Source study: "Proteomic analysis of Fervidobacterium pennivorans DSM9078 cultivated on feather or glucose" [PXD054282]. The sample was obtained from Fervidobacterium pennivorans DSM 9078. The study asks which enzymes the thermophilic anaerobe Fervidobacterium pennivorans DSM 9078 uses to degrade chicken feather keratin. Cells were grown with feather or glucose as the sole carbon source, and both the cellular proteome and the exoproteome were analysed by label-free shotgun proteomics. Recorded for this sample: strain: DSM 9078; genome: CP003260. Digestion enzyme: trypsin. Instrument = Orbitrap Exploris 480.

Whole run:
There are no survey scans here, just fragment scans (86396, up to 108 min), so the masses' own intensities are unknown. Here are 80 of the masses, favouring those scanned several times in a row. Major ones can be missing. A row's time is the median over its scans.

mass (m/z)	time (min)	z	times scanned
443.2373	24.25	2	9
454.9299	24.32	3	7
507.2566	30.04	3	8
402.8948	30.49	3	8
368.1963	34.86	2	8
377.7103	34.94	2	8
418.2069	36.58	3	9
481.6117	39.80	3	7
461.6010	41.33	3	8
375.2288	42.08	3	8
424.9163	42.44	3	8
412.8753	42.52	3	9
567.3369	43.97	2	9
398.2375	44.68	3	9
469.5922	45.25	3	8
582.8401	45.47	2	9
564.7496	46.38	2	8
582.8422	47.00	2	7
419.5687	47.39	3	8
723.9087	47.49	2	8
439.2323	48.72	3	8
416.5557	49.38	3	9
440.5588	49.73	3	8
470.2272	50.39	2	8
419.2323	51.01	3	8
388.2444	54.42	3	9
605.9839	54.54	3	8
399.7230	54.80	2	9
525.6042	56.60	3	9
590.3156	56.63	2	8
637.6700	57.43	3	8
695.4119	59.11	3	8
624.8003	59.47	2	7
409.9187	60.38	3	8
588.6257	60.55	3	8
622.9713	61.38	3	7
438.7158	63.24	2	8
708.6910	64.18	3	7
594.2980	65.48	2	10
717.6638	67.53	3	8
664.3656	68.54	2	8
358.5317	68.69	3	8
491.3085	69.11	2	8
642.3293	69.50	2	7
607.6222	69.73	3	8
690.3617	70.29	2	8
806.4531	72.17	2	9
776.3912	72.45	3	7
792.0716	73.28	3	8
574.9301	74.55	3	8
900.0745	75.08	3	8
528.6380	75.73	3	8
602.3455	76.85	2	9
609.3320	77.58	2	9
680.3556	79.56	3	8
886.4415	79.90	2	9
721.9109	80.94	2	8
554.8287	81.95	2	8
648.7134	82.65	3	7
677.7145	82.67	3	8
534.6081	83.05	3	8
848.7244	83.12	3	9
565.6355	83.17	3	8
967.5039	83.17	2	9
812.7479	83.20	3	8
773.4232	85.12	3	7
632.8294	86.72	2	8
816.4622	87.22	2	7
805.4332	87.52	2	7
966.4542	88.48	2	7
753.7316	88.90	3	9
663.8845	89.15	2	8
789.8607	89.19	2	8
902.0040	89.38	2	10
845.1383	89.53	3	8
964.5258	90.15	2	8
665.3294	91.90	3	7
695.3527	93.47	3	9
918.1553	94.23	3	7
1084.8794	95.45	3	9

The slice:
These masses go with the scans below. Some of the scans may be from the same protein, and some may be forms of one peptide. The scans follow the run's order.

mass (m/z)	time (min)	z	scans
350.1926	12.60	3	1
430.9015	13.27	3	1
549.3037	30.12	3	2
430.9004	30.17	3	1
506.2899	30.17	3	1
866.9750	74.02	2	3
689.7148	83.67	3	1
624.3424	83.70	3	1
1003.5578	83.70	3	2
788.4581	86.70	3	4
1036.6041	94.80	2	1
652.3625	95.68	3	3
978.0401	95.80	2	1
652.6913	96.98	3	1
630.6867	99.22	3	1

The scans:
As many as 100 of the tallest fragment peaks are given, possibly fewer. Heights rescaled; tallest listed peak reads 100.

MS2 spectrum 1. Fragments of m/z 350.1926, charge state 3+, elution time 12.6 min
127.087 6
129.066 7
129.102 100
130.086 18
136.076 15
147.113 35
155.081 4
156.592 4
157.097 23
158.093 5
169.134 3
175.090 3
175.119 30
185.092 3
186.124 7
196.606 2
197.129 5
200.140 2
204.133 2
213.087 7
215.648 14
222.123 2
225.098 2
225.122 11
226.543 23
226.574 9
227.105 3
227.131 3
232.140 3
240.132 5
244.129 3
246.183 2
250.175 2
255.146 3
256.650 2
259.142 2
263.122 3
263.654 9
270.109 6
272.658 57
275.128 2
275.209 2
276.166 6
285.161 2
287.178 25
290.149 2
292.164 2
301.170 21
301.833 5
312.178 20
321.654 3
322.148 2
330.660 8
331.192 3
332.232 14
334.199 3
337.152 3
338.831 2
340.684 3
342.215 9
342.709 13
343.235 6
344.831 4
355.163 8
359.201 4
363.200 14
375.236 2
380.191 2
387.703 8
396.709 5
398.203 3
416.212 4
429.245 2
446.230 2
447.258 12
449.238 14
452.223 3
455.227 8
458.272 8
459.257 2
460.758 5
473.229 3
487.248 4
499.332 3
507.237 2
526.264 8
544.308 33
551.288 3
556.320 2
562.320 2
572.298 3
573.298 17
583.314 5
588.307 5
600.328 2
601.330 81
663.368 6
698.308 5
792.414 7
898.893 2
Possible identities:
1) GAKETIHHR, 0.99
Source protein: Serine-pyruvate aminotransferase/archaeal aspartate aminotransferase (Ferpe_0342, H9UAE0)
Matched peaks: 544.308 = y4-H2O+, 175.119 = y1+, 312.178 = y2+, 449.238 = y3+, 225.122 = y3++, 387.703 = y6-H2O++, 792.414 = y6+, 129.066 = b2+, 663.368 = y5+, 396.709 = y6++, 240.132 = b3-NH3+, 158.093 = y1-NH3+, 460.758 = y7++, 583.314 = b6-NH3+, 156.592 = y2++, 487.248 = b5+, 244.129 = b5++, 185.092 = b4-NH3++, 600.328 = b6+, 562.320 = y4+, 459.257 = a5+

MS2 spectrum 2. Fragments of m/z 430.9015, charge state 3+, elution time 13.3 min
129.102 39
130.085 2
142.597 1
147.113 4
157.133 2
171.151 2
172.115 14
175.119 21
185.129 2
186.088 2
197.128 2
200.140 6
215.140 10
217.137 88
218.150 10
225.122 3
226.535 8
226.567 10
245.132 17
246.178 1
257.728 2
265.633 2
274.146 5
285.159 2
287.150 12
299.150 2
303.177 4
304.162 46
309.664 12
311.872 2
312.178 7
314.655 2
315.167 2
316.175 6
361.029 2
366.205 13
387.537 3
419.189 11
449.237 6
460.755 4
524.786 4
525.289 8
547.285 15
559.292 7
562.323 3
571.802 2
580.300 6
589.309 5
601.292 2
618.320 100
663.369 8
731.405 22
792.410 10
Against scan 1, the neutral mass is about 242.13 Da heavier. Shared peaks include scan 1's y1+, y2+, y3+, y3++, y4+, y5+, y6+ and y7++.
Possible identities:
1) LEGAKETIHHR, 0.90
Source protein: Serine-pyruvate aminotransferase/archaeal aspartate aminotransferase (Ferpe_0342, H9UAE0)
Matched peaks: 175.119 = y1+, 792.410 = y6+, 215.140 = a2+, 663.369 = y5+, 312.178 = y2+, 449.237 = y3+, 580.300 = y10-H2O++, 589.309 = y10++, 524.786 = y9++, 460.755 = y7++, 562.323 = y4+, 225.122 = y3++

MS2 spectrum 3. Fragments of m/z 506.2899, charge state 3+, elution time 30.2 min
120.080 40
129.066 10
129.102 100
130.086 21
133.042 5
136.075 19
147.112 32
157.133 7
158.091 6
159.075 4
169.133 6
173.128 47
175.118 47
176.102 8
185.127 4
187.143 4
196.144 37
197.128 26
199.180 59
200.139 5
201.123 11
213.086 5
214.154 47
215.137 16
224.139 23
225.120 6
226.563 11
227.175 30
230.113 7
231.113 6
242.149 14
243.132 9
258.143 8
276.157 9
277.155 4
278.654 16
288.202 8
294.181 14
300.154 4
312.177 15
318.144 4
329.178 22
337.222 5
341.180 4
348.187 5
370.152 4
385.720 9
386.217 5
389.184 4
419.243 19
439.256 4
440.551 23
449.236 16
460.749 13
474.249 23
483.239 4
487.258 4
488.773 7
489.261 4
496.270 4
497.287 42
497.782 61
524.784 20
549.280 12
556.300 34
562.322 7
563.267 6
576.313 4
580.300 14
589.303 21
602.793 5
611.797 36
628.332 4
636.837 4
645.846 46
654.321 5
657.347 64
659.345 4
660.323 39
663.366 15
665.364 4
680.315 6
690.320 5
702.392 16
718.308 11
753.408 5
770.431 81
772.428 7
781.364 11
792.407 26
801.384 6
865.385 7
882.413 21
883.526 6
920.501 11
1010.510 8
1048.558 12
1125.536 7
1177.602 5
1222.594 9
Relative to scan 2, the neutral mass is about 226.17 Da heavier. The peaks in common include scan 2's y3+, y3++, y4+, y5+, y6+, y7++, y9++ and y10++.
Possible identities:
1) ILLEGAKETIHHR, 0.99
Source protein: Serine-pyruvate aminotransferase/archaeal aspartate aminotransferase (Ferpe_0342, H9UAE0)
Matched peaks: 199.180 = a2+, 175.118 = y1+, 645.846 = y11++, 227.175 = b2+, 792.407 = y6+, 329.178 = int(AKE), 589.303 = y10++, 524.784 = y9++, 419.243 = b8-NH3++, 702.392 = y12++, 449.236 = y3+, 312.177 = y2+, 663.366 = y5+, 580.300 = y10-H2O++, 460.749 = y7++, 1048.558 = y9+, 920.501 = y7+, 562.322 = y4+, 225.120 = y3++, 158.091 = y1-NH3+, 1177.602 = y10+, 300.154 = int(LEG), 636.837 = y11-H2O++, 496.270 = y8++

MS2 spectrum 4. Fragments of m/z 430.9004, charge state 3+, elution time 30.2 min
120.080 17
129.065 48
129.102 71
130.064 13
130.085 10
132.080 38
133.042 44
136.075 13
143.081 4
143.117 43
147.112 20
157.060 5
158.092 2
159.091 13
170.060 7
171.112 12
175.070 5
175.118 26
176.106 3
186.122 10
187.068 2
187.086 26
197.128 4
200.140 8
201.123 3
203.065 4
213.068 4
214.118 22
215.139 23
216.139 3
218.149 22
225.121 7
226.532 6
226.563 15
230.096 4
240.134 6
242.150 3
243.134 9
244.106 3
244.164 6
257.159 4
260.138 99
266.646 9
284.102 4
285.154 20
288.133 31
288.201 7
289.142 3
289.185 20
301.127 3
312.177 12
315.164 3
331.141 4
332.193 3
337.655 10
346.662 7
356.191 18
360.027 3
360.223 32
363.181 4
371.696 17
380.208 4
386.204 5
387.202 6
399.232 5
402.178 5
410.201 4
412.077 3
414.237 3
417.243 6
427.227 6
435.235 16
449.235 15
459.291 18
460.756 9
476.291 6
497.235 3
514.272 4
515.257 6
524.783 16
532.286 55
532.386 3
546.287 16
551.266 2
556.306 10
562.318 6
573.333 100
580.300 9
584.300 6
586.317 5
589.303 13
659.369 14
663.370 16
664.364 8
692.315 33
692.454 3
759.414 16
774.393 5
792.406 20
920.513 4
Same precursor as scan 2, but 17 min later. Recurring here: scan 2's y3+, y3++, y4+, y5+, y6+, y7++, y9++ and y10++.
Possible identities:
1) LEGAKETIHHR, 0.99
Source protein: Serine-pyruvate aminotransferase/archaeal aspartate aminotransferase (Ferpe_0342, H9UAE0)
Matched peaks: 175.118 = y1+, 215.139 = a2+, 792.406 = y6+, 663.370 = y5+, 524.783 = y9++, 449.235 = y3+, 589.303 = y10++, 312.177 = y2+, 460.756 = y7++, 243.134 = b2+, 580.300 = y10-H2O++, 225.121 = y3++, 562.318 = y4+, 774.393 = y6-H2O+, 158.092 = y1-NH3+

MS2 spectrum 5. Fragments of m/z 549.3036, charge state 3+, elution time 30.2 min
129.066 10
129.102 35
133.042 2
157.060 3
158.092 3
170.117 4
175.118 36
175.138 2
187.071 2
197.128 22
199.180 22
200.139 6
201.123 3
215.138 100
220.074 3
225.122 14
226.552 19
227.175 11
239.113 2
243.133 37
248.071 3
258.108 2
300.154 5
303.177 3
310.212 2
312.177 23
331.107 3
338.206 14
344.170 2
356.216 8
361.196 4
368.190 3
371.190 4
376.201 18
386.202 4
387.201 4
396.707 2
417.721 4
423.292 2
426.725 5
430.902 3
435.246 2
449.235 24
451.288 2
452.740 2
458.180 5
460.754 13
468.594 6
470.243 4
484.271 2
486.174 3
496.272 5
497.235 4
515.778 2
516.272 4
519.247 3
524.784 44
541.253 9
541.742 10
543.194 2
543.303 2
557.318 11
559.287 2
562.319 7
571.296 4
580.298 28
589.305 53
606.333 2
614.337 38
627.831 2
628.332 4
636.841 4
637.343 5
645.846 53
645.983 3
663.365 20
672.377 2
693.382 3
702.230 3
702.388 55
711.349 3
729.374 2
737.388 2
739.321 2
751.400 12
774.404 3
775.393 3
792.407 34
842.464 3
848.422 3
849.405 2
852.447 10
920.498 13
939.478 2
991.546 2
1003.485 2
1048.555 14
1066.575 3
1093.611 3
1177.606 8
Relative to scan 3, the neutral mass is about 129.04 Da heavier. Recurring here: scan 3's y7++, y8++, y9+, y9++, y10+, y10++, y11++ and y12++. Shifted by that mass: scan 3's b2+ to 356.216 (b3+ here).
Possible identities:
1) EILLEGAKETIHHR, 0.99
Source protein: Serine-pyruvate aminotransferase/archaeal aspartate aminotransferase (Ferpe_0342, H9UAE0)
Matched peaks: 215.138 = a2+, 702.388 = y12++, 645.846 = y11++, 589.305 = y10++, 524.784 = y9++, 243.133 = b2+, 175.118 = y1+, 792.407 = y6+, 580.298 = y10-H2O++, 449.235 = y3+, 312.177 = y2+, 199.180 = int(IL-CO), 663.365 = y5+, 338.206 = b3-H2O+, 1048.555 = y9+, 225.122 = y3++, 920.498 = y7+, 460.754 = y7++, 227.175 = int(IL), 129.066 = int(GA), 1177.606 = y10+, 356.216 = b3+, 562.319 = y4+, 200.139 = int(AK), 468.594 = y12+++, 300.154 = int(LEG), 637.343 = y11-H2O++ iso1, 496.272 = y8++, 516.272 = y9-NH3++, 371.190 = int(LEGA), 386.202 = int(EGAK), 636.841 = y11-H2O++, 693.382 = y12-H2O++, 430.902 = y11+++, 774.404 = y6-H2O+, 158.092 = y1-NH3+, 1066.575 = b10-H2O+, 991.546 = y8+, 187.071 = int(EG), 258.108 = int(EGA), 396.707 = y6++, 451.288 = b4-H2O+, 543.303 = parent-H2O+++, 515.778 = y9-H2O++

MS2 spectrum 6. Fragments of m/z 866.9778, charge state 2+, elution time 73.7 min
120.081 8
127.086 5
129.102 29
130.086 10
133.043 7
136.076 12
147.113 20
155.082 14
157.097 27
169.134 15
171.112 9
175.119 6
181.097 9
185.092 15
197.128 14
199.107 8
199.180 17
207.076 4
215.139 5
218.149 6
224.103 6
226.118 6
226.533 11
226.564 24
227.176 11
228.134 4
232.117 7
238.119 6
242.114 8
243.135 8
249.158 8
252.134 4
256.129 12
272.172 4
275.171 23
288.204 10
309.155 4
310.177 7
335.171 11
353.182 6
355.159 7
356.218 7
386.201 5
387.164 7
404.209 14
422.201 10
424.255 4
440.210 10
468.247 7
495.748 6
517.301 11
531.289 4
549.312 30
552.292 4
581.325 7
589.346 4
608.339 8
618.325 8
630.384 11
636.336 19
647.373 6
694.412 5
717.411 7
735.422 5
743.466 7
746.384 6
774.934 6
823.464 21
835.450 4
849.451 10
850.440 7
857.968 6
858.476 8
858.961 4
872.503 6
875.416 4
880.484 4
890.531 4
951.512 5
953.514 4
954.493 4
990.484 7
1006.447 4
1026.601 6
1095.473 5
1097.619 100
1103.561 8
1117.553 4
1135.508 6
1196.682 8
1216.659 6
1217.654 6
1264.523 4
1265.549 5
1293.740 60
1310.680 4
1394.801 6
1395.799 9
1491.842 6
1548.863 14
Possible identities:
1) SPGPTPVPQEILLEGAK, 0.99
Source protein: Serine-pyruvate aminotransferase/archaeal aspartate aminotransferase (Ferpe_0342, H9UAE0)
Matched peaks: 1097.619 = y10+, 1293.740 = y12+, 549.312 = y10++, 129.102 = y1-H2O+, 157.097 = a2+, 275.171 = y3+, 823.464 = y16++, 147.113 = y1+, 636.336 = b7+, 199.180 = int(IL-CO), 169.134 = int(PV-CO), 185.092 = b2+, 404.209 = y4+, 1548.863 = y15+, 155.082 = int(PG), 197.128 = int(PV), 256.129 = int(GPT), 517.301 = y5+, 227.176 = int(IL), 630.384 = y6+, 422.201 = b5-H2O+, 130.086 = y1-NH3+, 440.210 = b5+, 181.097 = int(PT-H2O), 171.112 = int(PT-CO), 1395.799 = y13+ iso1, 243.135 = int(EI), 1103.561 = b11+, 1196.682 = y11+, 199.107 = int(PT), 242.114 = b3+, 858.476 = parent-H2O++ iso1, 608.339 = a7+, 618.325 = b7-H2O+, 990.484 = b10+, 355.159 = int(PQE), 468.247 = int(PQEI), 743.466 = y7+, 581.325 = int(PQEIL), 356.218 = int(EIL), 1394.801 = y13+, 353.182 = int(PGPT), 224.103 = b3-H2O+, 872.503 = y8+, 857.968 = parent-H2O++, 226.118 = int(PQ), 647.373 = y12++, 1217.654 = b12+ iso1, 1491.842 = y14+, 218.149 = y2+, 1216.659 = b12+, 238.119 = int(GPT-H2O), 774.934 = y15++, 127.086 = int(PG-CO), 694.412 = int(PQEILL), 386.201 = y4-H2O+, 215.139 = int(EI-CO), 252.134 = int(PGP)

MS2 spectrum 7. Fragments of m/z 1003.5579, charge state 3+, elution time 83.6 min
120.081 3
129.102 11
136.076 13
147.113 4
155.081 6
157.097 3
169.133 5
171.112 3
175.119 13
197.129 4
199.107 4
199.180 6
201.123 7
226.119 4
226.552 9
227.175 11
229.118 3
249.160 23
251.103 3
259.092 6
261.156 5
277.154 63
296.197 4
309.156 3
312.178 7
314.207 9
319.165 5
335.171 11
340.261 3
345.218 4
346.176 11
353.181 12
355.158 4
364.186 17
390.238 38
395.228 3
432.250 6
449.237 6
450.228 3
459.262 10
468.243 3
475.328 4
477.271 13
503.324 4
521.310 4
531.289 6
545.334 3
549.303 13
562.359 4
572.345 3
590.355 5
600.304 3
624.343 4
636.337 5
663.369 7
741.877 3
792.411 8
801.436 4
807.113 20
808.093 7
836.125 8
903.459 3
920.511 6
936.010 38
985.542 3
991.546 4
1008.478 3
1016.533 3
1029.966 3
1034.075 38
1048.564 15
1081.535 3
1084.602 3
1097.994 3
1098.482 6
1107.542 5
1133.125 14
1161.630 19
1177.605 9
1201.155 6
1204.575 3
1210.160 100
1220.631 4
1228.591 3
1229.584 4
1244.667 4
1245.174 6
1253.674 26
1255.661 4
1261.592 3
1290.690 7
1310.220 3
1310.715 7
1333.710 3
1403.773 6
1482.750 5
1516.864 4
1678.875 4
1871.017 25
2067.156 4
Compared with scan 5, this peptide measures about 1362.76 Da heavier. Recurring here: that scan's y2+, y3+, y5+, y6+, y7+, y8+, y9+ and y10+.
Possible identities:
1) YLLLSPGPTPVPQEILLEGAKETIHHR, 0.99
Source protein: Serine-pyruvate aminotransferase/archaeal aspartate aminotransferase (Ferpe_0342, H9UAE0)
Matched peaks: 1210.160 = y22++, 277.154 = b2+, 390.238 = b3+, 1034.075 = y18++, 936.010 = y16++, 1253.674 = y23++, 1871.017 = y16+, 249.160 = a2+, 1161.630 = y21++, 1048.564 = y9+, 1133.125 = y20++, 136.076 = imm. Y, 175.119 = y1+, 549.303 = int(PGPTPV), 353.181 = int(PGPT), 227.175 = int(LL), 1177.605 = y10+, 314.207 = int(LLS), 792.411 = y6+, 312.178 = y2+, 1290.690 = y11+, 1310.715 = y24++ iso1, 201.123 = int(LS), 663.369 = y5+, 1403.773 = y12+, 1245.174 = y23-H2O++ iso1, 199.180 = int(LL-CO), 920.511 = y7+, 1201.155 = y22-H2O++, 449.237 = y3+, 155.081 = int(PG), 590.355 = b5+, 169.133 = int(PV-CO), 503.324 = b4+, 1516.864 = y13+, 991.546 = y8+, 199.107 = int(PT), 475.328 = a4+, 226.119 = int(PQ), 197.129 = int(PV), 296.197 = int(LLS-H2O), 562.359 = a5+, 1244.667 = y23-H2O++, 1310.220 = y24++, 572.345 = b5-H2O+, 985.542 = y17++, 1084.602 = y19++, 468.243 = int(PQEI), 171.112 = int(PT-CO), 395.228 = int(PTPV), 340.261 = int(LLL)

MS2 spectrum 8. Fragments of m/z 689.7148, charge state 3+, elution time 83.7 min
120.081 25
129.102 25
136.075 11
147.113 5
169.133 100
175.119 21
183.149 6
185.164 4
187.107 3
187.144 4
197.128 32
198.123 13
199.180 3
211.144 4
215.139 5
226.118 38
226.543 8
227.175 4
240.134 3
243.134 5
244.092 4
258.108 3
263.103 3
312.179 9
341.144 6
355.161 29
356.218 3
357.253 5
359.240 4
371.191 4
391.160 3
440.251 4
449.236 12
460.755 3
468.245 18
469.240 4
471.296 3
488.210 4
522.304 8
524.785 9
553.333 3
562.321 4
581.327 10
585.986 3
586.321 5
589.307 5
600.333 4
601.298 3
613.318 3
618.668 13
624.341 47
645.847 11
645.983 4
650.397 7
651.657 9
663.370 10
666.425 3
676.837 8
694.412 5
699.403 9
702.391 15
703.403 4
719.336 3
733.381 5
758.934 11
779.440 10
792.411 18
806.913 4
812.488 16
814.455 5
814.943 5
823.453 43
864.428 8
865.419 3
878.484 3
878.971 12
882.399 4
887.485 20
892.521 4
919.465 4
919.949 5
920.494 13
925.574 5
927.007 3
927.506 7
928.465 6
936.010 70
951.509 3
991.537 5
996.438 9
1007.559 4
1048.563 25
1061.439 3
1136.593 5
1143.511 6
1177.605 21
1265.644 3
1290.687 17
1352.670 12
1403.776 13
Against scan 5, the neutral mass is about 421.23 Da heavier. The peaks in common include that scan's y7++, y8+, y9+, y9++, y10+, y10++, y11++ and y12++.
Possible identities:
1) PVPQEILLEGAKETIHHR, 0.99
Source protein: Serine-pyruvate aminotransferase/archaeal aspartate aminotransferase (Ferpe_0342, H9UAE0)
Matched peaks: 169.133 = a2+, 936.010 = y16++, 624.341 = y16+++, 823.453 = y14++, 226.118 = int(PQ), 197.128 = b2+, 355.161 = int(PQE), 1048.563 = y9+, 175.119 = y1+, 1177.605 = y10+, 887.485 = y15++, 792.411 = y6+, 468.245 = int(PQEI), 1290.687 = y11+, 702.391 = y12++, 1403.776 = y12+, 198.123 = int(PQ-CO), 449.236 = y3+, 878.971 = y15-NH3++, 758.934 = y13++, 645.847 = y11++, 581.327 = int(PQEIL), 663.370 = y5+, 524.785 = y9++, 312.179 = y2+, 927.506 = y16-H2O++ iso1, 215.139 = int(TI), 814.455 = y14-H2O++, 991.537 = y8+, 589.307 = y10++, 243.134 = int(EI), 814.943 = y14-NH3++, 694.412 = int(PQEILL), 562.321 = y4+, 371.191 = int(QEI), 187.144 = int(TI-CO), 227.175 = int(IL), 199.180 = int(IL-CO), 927.007 = y16-H2O++, 258.108 = int(QE), 460.755 = y7++, 356.218 = int(EIL), 878.484 = b16++

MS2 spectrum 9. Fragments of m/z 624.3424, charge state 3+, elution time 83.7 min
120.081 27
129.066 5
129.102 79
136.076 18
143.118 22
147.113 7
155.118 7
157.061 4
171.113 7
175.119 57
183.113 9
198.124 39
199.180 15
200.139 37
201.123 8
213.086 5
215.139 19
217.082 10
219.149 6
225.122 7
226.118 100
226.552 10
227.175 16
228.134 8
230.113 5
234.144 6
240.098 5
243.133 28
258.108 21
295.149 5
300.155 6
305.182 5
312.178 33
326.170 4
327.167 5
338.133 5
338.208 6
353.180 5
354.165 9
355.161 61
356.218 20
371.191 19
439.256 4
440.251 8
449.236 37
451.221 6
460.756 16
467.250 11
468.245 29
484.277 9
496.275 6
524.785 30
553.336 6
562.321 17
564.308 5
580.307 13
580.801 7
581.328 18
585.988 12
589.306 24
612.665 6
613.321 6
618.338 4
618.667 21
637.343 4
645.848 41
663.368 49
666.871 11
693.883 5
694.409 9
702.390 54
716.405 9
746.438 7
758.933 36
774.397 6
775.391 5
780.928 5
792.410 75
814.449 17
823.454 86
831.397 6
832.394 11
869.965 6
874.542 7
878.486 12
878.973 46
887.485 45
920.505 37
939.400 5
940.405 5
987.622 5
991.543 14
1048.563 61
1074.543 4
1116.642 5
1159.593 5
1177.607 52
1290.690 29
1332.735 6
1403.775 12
Against scan 8, this peptide measures about 196.12 Da lighter. The peaks in common include scan 8's y10+, y10++, y11+, y11++, y12+, y12++, y13++ and y15++.
Possible identities:
1) PQEILLEGAKETIHHR, 0.99
Source protein: Serine-pyruvate aminotransferase/archaeal aspartate aminotransferase (Ferpe_0342, H9UAE0)
Matched peaks: 226.118 = b2+, 823.454 = b7+, 792.410 = y6+, 1048.563 = y9+, 355.161 = b3+, 175.119 = y1+, 702.390 = y12++, 1177.607 = y10+, 663.368 = y5+, 878.973 = y15-NH3++, 887.485 = y15++, 645.848 = y11++, 198.124 = a2+, 200.139 = int(AK), 449.236 = y3+, 920.505 = y7+, 758.933 = y13++, 312.178 = y2+, 524.785 = y9++, 1290.690 = y11+, 468.245 = b4+, 243.133 = int(EI), 589.306 = y10++, 618.667 = parent-NH3+++, 258.108 = int(QE), 356.218 = int(EIL), 371.191 = int(QEI), 215.139 = int(TI), 581.328 = b5+, 814.449 = y14-H2O++, 562.321 = y4+, 460.756 = y7++, 227.175 = int(IL), 199.180 = int(IL-CO), 991.543 = y8+, 580.307 = y10-H2O++, 878.486 = y15-H2O++, 1403.775 = y12+, 694.409 = b6+, 484.277 = int(QEIL), 440.251 = a4+, 225.122 = y3++, 553.336 = a5+, 300.155 = int(LEG), 774.397 = y6-H2O+, 496.275 = y8++, 451.221 = b4-NH3+, 338.208 = int(EIL-H2O), 1159.593 = y10-H2O+, 129.066 = int(GA), 230.113 = int(QE-CO), 775.391 = y6-NH3+, 693.883 = y12-NH3++, 295.149 = y2-NH3+, 353.180 = int(QEI-H2O), 327.167 = a3+, 338.133 = b3-NH3+, 240.098 = int(QE-H2O), 618.338 = parent-H2O+++

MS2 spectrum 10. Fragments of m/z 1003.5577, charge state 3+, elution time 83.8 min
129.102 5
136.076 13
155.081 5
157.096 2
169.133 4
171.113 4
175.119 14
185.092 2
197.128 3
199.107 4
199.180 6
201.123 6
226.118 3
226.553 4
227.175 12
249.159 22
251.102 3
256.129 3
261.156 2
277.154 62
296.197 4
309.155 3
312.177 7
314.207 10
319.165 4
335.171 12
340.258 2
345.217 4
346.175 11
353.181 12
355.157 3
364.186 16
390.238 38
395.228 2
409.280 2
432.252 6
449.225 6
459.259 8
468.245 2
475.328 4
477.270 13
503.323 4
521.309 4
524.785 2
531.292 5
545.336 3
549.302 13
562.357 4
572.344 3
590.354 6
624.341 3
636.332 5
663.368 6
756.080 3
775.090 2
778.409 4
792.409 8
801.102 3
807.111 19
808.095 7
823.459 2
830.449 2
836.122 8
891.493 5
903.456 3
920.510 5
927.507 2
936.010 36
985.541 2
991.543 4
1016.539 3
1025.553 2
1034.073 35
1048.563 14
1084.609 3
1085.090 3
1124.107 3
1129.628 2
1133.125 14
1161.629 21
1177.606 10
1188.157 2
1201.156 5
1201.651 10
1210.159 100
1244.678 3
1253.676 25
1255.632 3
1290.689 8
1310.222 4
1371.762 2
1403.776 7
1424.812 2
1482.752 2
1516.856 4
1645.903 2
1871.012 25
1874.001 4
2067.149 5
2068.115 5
Same precursor as scan 7 and at about the same time. Shared peaks include scan 7's y16++, y17++, y18++, y20++, y21++, y22++, y23++ and y24++.
Possible identities:
1) YLLLSPGPTPVPQEILLEGAKETIHHR, 0.99
Source protein: Serine-pyruvate aminotransferase/archaeal aspartate aminotransferase (Ferpe_0342, H9UAE0)
Matched peaks: 1210.159 = y22++, 277.154 = b2+, 390.238 = b3+, 936.010 = y16++, 1034.073 = y18++, 1253.676 = y23++, 1871.012 = y16+, 249.159 = a2+, 1161.629 = y21++, 1048.563 = y9+, 1133.125 = y20++, 175.119 = y1+, 549.302 = int(PGPTPV), 136.076 = imm. Y, 227.175 = int(LL), 353.181 = int(PGPT), 1201.651 = y22-NH3++, 1177.606 = y10+, 314.207 = int(LLS), 792.409 = y6+, 1290.689 = y11+, 312.177 = y2+, 1403.776 = y12+, 199.180 = int(LL-CO), 663.368 = y5+, 590.354 = b5+, 201.123 = int(LS), 920.510 = y7+, 155.081 = int(PG), 1201.156 = y22-H2O++, 2067.149 = y18+, 1516.856 = y13+, 296.197 = int(LLS-H2O), 991.543 = y8+, 503.323 = b4+, 475.328 = a4+, 562.357 = a5+, 169.133 = int(PV-CO), 1310.222 = y24++, 199.107 = int(PT), 171.113 = int(PT-CO), 1244.678 = y23-H2O++, 572.344 = b5-H2O+, 197.128 = int(PV), 256.129 = int(GPT), 226.118 = int(PQ), 1124.107 = y20-H2O++, 985.541 = y17++, 340.258 = int(LLL), 1025.553 = y18-NH3++, 1645.903 = y14+, 524.785 = y9++, 468.245 = int(PQEI), 823.459 = y14++, 395.228 = int(PTPV), 157.096 = int(SP-CO), 185.092 = int(SP)

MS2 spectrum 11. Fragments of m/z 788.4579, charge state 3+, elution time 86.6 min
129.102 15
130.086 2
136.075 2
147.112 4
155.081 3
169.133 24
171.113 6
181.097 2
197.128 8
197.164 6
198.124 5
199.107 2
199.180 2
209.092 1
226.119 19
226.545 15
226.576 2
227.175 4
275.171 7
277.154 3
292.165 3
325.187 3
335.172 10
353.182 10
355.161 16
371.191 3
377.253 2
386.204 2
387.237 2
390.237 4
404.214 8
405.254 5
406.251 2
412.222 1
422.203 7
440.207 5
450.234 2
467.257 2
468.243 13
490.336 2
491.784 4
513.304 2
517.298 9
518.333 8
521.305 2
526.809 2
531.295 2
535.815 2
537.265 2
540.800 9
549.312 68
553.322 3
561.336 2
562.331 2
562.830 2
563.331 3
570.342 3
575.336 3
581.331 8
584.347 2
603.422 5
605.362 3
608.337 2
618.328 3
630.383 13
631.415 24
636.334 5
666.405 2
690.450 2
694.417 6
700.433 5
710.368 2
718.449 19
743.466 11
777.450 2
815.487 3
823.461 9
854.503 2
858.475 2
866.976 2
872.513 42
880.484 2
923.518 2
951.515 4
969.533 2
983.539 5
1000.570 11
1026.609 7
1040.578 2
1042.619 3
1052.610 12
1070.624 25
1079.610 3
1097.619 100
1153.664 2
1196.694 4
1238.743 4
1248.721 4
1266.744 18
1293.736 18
Compared with scan 6, the neutral mass is about 630.41 Da heavier. Recurring here: scan 6's y5+, y6+, y7+, y10+, y10++, y11+, y12+ and y16++. Moved by the same mass: scan 6's b5+ to 1070.624 (b10+ here), b7+ to 1266.744 (b12+ here).
Possible identities:
1) KYLLLSPGPTPVPQEILLEGAK, 0.99
Source protein: Serine-pyruvate aminotransferase/archaeal aspartate aminotransferase (Ferpe_0342, H9UAE0)
Matched peaks: 1097.619 = y10+, 549.312 = y10++, 1070.624 = b10+, 169.133 = int(PV-CO), 631.415 = b5+, 226.119 = int(PQ), 718.449 = b6+, 1266.744 = b12+, 1293.736 = y12+, 355.161 = int(PQE), 129.102 = y1-H2O+, 468.243 = int(PQEI), 630.383 = y6+, 1052.610 = b10-H2O+, 743.466 = y7+, 1000.570 = y9+, 353.182 = int(PGPT), 540.800 = y10-NH3++, 517.298 = y5+, 823.461 = y16++, 197.128 = int(PV), 518.333 = b4+, 581.331 = int(PQEIL), 404.214 = y4+, 275.171 = y3+, 171.113 = int(PT-CO), 694.417 = int(PQEILL), 603.422 = a5+, 198.124 = int(PQ-CO), 983.539 = y9-NH3+, 700.433 = b6-H2O+, 147.112 = y1+, 227.175 = int(LL), 1196.694 = y11+, 491.784 = y9-H2O++, 1238.743 = a12+, 390.237 = int(YLL), 575.336 = b11-H2O++, 277.154 = int(YL), 371.191 = int(QEI), 155.081 = int(PG), 1079.610 = y10-H2O+, 292.165 = b2+, 325.187 = int(VPQ), 690.450 = a6+, 181.097 = int(PT-H2O), 490.336 = a4+, 130.086 = y1-NH3+, 387.237 = b3-H2O+, 584.347 = b11++, 526.809 = b10-H2O++, 136.075 = imm. Y, 199.180 = int(LL-CO), 923.518 = y18++, 377.253 = a3+, 866.976 = y17++, 199.107 = int(PT), 450.234 = int(PGPTP), 535.815 = b10++, 386.204 = y4-H2O+

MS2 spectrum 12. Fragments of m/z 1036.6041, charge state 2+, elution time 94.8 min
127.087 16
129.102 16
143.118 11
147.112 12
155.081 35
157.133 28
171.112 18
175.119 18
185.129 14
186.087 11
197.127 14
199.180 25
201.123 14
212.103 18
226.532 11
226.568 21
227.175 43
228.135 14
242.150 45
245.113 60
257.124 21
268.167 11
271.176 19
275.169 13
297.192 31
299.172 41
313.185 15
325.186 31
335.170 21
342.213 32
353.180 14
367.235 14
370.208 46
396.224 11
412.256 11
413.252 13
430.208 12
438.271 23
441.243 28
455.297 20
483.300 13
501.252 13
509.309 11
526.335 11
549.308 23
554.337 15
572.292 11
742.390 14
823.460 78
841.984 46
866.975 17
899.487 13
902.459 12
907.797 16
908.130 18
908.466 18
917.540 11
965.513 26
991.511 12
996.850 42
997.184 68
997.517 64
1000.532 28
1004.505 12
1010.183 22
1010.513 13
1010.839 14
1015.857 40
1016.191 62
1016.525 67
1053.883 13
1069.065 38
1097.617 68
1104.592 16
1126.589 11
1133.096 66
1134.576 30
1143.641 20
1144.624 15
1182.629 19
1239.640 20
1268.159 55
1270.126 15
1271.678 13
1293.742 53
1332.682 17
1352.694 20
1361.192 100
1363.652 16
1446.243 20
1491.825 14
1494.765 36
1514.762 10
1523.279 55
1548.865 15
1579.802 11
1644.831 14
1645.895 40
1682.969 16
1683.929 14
Compared with scan 11, the neutral mass is about 291.16 Da lighter. The peaks in common include scan 11's y1+, y3+, y10+, y10++, y12+, y16++ and y17++. Moved by the same mass: that scan's b4+ to 227.175 (b2+ here).
Possible identities:
1) LLLSPGPTPVPQEILLEGAK, 0.90
Source protein: Serine-pyruvate aminotransferase/archaeal aspartate aminotransferase (Ferpe_0342, H9UAE0)
Matched peaks: 823.460 = y16++, 1097.617 = y10+, 1293.742 = y12+, 227.175 = b2+, 1645.895 = y16+, 199.180 = a2+, 549.308 = y10++, 866.975 = y17++, 129.102 = y1-H2O+, 1548.865 = y15+, 201.123 = y2-NH3+, 1491.825 = y14+, 275.169 = y3+, 147.112 = y1+

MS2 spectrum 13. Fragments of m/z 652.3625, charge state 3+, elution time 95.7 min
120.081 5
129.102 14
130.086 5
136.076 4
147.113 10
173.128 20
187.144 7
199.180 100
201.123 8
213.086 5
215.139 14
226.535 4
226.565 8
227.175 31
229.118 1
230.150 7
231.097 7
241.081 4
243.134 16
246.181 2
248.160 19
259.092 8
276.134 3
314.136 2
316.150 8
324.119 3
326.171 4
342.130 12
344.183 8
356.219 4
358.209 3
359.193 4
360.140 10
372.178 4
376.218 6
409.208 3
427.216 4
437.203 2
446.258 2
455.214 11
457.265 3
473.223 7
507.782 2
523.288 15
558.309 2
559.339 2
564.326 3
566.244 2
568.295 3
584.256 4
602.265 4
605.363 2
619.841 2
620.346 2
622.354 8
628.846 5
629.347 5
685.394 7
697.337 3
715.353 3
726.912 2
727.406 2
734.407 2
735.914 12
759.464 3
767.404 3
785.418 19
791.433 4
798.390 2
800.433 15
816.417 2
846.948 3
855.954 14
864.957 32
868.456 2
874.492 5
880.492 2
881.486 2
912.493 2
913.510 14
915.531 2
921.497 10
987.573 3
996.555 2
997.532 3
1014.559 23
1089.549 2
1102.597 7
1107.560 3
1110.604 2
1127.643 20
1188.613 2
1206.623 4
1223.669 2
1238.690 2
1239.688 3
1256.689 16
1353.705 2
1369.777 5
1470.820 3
Possible identities:
1) LLEETLELTKYVFQTK, 0.99
Source protein: Serine-pyruvate aminotransferase/archaeal aspartate aminotransferase (Ferpe_0342, H9UAE0)
Matched peaks: 199.180 = a2+, 864.957 = y14++, 227.175 = b2+, 1014.559 = y8+, 1127.643 = y9+, 248.160 = y2+, 785.418 = y6+, 1256.689 = y10+, 243.134 = int(LE), 800.433 = y13++, 523.288 = y4+, 215.139 = int(TL), 129.102 = y1-H2O+, 913.510 = y7+, 855.954 = y14-H2O++, 342.130 = int(EET-H2O), 735.914 = y12++, 921.497 = y15++, 147.113 = y1+, 360.140 = int(EET), 259.092 = int(EE), 344.183 = int(ETL), 622.354 = y5+, 685.394 = y11++, 230.150 = y2-H2O+, 231.097 = int(ET), 187.144 = int(TL-CO), 473.223 = int(LEET), 376.218 = y3+, 1369.777 = y11+, 629.347 = y10++ iso1, 213.086 = int(ET-H2O), 120.081 = imm. F, 130.086 = y1-NH3+, 628.846 = y10++, 359.193 = y3-NH3+, 791.433 = y13-H2O++, 326.171 = int(ETL-H2O), 356.219 = b3+, 241.081 = int(EE-H2O), 372.178 = int(LEE), 136.076 = imm. Y, 767.404 = y6-H2O+, 1470.820 = y12+, 358.209 = y3-H2O+, 997.532 = y8-NH3+, 276.134 = int(FQ), 457.265 = y7++, 568.295 = b5-H2O+, 564.326 = y9++, 727.406 = y12-NH3++, 726.912 = y12-H2O++, 996.555 = y8-H2O+, 912.493 = y15-H2O++, 620.346 = y10-H2O++ iso1, 619.841 = y10-H2O++, 507.782 = y8++
Further peaks fit a co-eluting peptide: SLDLDSIIAEVK, 2+, precursor 651.86. Ions: 201.123 = b2+, 246.181 = y2+, 316.150 = b3+, 446.258 = y4+, 759.464 = y7+, 874.492 = y8+, 987.573 = y9+, 1102.597 = y10+

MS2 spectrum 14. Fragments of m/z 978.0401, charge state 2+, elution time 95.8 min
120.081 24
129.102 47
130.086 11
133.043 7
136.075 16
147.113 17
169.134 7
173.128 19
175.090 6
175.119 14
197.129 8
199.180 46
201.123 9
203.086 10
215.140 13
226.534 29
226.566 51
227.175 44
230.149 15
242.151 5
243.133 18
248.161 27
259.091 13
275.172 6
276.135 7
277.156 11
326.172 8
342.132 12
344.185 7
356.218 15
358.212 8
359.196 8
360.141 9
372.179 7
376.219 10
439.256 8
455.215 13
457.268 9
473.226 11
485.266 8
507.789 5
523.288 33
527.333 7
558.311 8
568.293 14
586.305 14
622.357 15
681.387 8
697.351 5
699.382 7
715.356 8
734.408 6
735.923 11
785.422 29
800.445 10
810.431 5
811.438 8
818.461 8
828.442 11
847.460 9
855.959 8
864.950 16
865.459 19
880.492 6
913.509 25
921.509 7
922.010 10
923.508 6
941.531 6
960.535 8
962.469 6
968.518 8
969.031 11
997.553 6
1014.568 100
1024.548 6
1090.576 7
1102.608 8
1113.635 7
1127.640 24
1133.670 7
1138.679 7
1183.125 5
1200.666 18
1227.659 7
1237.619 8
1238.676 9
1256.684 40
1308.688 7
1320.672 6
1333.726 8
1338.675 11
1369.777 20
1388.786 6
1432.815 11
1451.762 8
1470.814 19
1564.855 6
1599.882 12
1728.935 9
The same neutral mass as scan 13, in a different charge state and at about the same time. The peaks in common include that scan's y9+, y10+, y11+, y12+, y12++, y13++, y14++ and y15++.
Possible identities:
1) LLEETLELTKYVFQTK, 0.99
Source protein: Serine-pyruvate aminotransferase/archaeal aspartate aminotransferase (Ferpe_0342, H9UAE0)
Matched peaks: 1014.568 = y8+, 129.102 = y1-H2O+, 199.180 = a2+, 227.175 = b2+, 1256.684 = y10+, 523.288 = y4+, 785.422 = y6+, 248.161 = y2+, 913.509 = y7+, 120.081 = imm. F, 1127.640 = y9+, 1369.777 = y11+, 865.459 = y14++ iso1, 1470.814 = y12+, 243.133 = int(LE), 147.113 = y1+, 136.075 = imm. Y, 864.950 = y14++, 230.149 = y2-H2O+, 622.357 = y5+, 356.218 = b3+, 568.293 = b5-H2O+, 586.305 = b5+, 215.140 = int(TL), 259.091 = int(EE), 342.132 = int(EET-H2O), 1599.882 = y13+, 1432.815 = b12+, 735.923 = y12++, 828.442 = b7+, 473.226 = int(LEET), 969.031 = parent-H2O++, 130.086 = y1-NH3+, 922.010 = y15++ iso1, 800.445 = y13++, 376.219 = y3+, 1728.935 = y14+, 457.268 = a4+, 1238.676 = y10-H2O+, 360.141 = int(EET), 558.311 = a5+, 681.387 = b6-H2O+, 358.212 = y3-H2O+, 1333.726 = b11+, 485.266 = b4+, 855.959 = y14-H2O++, 197.129 = int(TL-H2O), 326.172 = int(ETL-H2O), 359.196 = y3-NH3+, 344.185 = int(ETL), 372.179 = int(LEE), 276.135 = int(FQ), 921.509 = y15++, 699.382 = b6+, 941.531 = b8+, 923.508 = b8-H2O+, 997.553 = y8-NH3+, 1024.548 = b9-H2O+, 507.789 = y8++, 810.431 = b7-H2O+

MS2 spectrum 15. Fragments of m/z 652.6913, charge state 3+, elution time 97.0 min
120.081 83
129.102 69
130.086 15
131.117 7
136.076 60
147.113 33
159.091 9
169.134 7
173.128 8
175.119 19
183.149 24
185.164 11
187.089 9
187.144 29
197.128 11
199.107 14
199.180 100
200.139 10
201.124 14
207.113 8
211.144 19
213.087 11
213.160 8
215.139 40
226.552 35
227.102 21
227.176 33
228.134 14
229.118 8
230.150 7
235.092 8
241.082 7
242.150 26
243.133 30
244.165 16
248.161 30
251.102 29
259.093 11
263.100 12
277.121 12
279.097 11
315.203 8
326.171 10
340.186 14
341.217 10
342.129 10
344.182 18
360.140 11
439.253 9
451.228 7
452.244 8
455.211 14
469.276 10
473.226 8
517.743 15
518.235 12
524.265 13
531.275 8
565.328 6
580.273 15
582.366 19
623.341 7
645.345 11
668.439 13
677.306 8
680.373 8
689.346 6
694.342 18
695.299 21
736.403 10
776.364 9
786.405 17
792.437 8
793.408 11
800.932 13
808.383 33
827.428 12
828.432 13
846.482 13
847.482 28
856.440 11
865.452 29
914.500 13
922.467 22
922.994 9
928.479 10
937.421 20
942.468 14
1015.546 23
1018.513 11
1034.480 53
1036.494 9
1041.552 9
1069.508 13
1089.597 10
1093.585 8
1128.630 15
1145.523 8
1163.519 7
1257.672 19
Relative to scan 13, this peptide measures about 0.99 Da heavier. The peaks in common include scan 13's b2+, y1+ and y2+. Moved by the same mass: scan 13's y5+ to 623.341, y6+ to 786.405, y7+ to 914.500, y8+ to 1015.546, y9+ to 1128.630.
Possible identities:
1) LLEETLELTKYVFQ(+0.98)TK, 0.98
Source protein: Serine-pyruvate aminotransferase/archaeal aspartate aminotransferase (Ferpe_0342, H9UAE0)
Matched peaks: 199.180 = a2+, 120.081 = imm. F, 129.102 = y1-H2O+, 136.076 = imm. Y, 147.113 = y1+, 227.176 = b2+, 248.161 = y2+, 865.452 = y14++, 1015.546 = y8+, 1257.672 = y10+, 344.182 = int(ETL), 786.405 = y6+, 1128.630 = y9+, 130.086 = y1-NH3+, 800.932 = y13++, 914.500 = y7+, 828.432 = b7+, 856.440 = y14-H2O++, 360.140 = int(EET), 326.171 = int(ETL-H2O), 342.129 = int(EET-H2O), 736.403 = y12++, 473.226 = int(LEET), 230.150 = y2-H2O+, 623.341 = y5+

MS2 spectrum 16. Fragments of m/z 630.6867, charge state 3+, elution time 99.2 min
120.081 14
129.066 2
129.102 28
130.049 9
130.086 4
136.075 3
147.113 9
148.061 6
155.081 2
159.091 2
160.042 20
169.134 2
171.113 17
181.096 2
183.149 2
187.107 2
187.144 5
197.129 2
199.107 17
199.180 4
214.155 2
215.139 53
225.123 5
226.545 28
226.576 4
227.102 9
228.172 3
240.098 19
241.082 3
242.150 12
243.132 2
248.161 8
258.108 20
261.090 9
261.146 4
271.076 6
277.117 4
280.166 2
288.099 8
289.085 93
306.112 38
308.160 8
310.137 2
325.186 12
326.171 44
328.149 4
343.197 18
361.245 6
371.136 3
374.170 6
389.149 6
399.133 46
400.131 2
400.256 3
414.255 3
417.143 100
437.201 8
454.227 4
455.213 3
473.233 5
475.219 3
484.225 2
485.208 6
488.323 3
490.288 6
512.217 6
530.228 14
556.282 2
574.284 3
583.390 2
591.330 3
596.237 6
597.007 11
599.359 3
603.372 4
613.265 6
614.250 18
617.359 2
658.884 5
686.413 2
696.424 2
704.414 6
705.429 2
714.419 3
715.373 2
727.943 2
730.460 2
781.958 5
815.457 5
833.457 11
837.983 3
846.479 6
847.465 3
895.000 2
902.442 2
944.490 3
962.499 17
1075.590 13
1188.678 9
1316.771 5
Possible identities:
1) TPEFVKLLEETLELTK, 0.99
Source protein: Serine-pyruvate aminotransferase/archaeal aspartate aminotransferase (Ferpe_0342, H9UAE0)
Matched peaks: 129.102 = y1-H2O+, 199.107 = b2+, 171.113 = a2+, 962.499 = y8+, 120.081 = imm. F, 1075.590 = y9+, 597.007 = y15+++, 833.457 = y7+, 1188.678 = y10+, 147.113 = y1+, 248.161 = y2+, 704.414 = y6+, 846.479 = y14++, 361.245 = y3+, 490.288 = y4+, 374.170 = int(PEF), 658.884 = y11++, 473.233 = y8-NH3++, 815.457 = b7+, 781.958 = y13++, 1316.771 = y11+, 130.086 = y1-NH3+, 603.372 = y5+, 328.149 = b3+, 574.284 = b5+, 944.490 = y8-H2O+, 475.219 = b4+, 488.323 = int(FVKL), 714.419 = int(PEFVKL), 686.413 = y6-H2O+, 556.282 = b5-H2O+, 181.096 = b2-H2O+, 310.137 = b3-H2O+, 895.000 = y15++

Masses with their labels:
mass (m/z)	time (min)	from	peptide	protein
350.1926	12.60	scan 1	GAKETIHHR	Serine-pyruvate aminotransferase/archaeal aspartate aminotransferase (H9UAE0)
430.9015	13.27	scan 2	LEGAKETIHHR	Serine-pyruvate aminotransferase/archaeal aspartate aminotransferase (H9UAE0)
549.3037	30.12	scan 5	EILLEGAKETIHHR	Serine-pyruvate aminotransferase/archaeal aspartate aminotransferase (H9UAE0)
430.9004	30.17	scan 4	LEGAKETIHHR	Serine-pyruvate aminotransferase/archaeal aspartate aminotransferase (H9UAE0)
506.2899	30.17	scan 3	ILLEGAKETIHHR	Serine-pyruvate aminotransferase/archaeal aspartate aminotransferase (H9UAE0)
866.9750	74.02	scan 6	SPGPTPVPQEILLEGAK	Serine-pyruvate aminotransferase/archaeal aspartate aminotransferase (H9UAE0)
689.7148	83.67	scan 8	PVPQEILLEGAKETIHHR	Serine-pyruvate aminotransferase/archaeal aspartate aminotransferase (H9UAE0)
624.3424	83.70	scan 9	PQEILLEGAKETIHHR	Serine-pyruvate aminotransferase/archaeal aspartate aminotransferase (H9UAE0)
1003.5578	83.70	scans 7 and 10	YLLLSPGPTPVPQEILLEGAKETIHHR	Serine-pyruvate aminotransferase/archaeal aspartate aminotransferase (H9UAE0)
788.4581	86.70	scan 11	KYLLLSPGPTPVPQEILLEGAK	Serine-pyruvate aminotransferase/archaeal aspartate aminotransferase (H9UAE0)
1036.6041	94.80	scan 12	LLLSPGPTPVPQEILLEGAK	Serine-pyruvate aminotransferase/archaeal aspartate aminotransferase (H9UAE0)
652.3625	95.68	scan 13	LLEETLELTKYVFQTK	Serine-pyruvate aminotransferase/archaeal aspartate aminotransferase (H9UAE0)
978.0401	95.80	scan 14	LLEETLELTKYVFQTK	Serine-pyruvate aminotransferase/archaeal aspartate aminotransferase (H9UAE0)
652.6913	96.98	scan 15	LLEETLELTKYVFQ(+0.98)TK	Serine-pyruvate aminotransferase/archaeal aspartate aminotransferase (H9UAE0)
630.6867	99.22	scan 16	TPEFVKLLEETLELTK	Serine-pyruvate aminotransferase/archaeal aspartate aminotransferase (H9UAE0)

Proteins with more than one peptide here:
- Scans 1, 2, 3, 4, 5, 6, 7, 8, 9, 10, 11, 12, 13, 14, 15 and 16: 12 peptides of Serine-pyruvate aminotransferase/archaeal aspartate aminotransferase (Ferpe_0342, H9UAE0). These scans cover residues 4-53 of its 380 residues.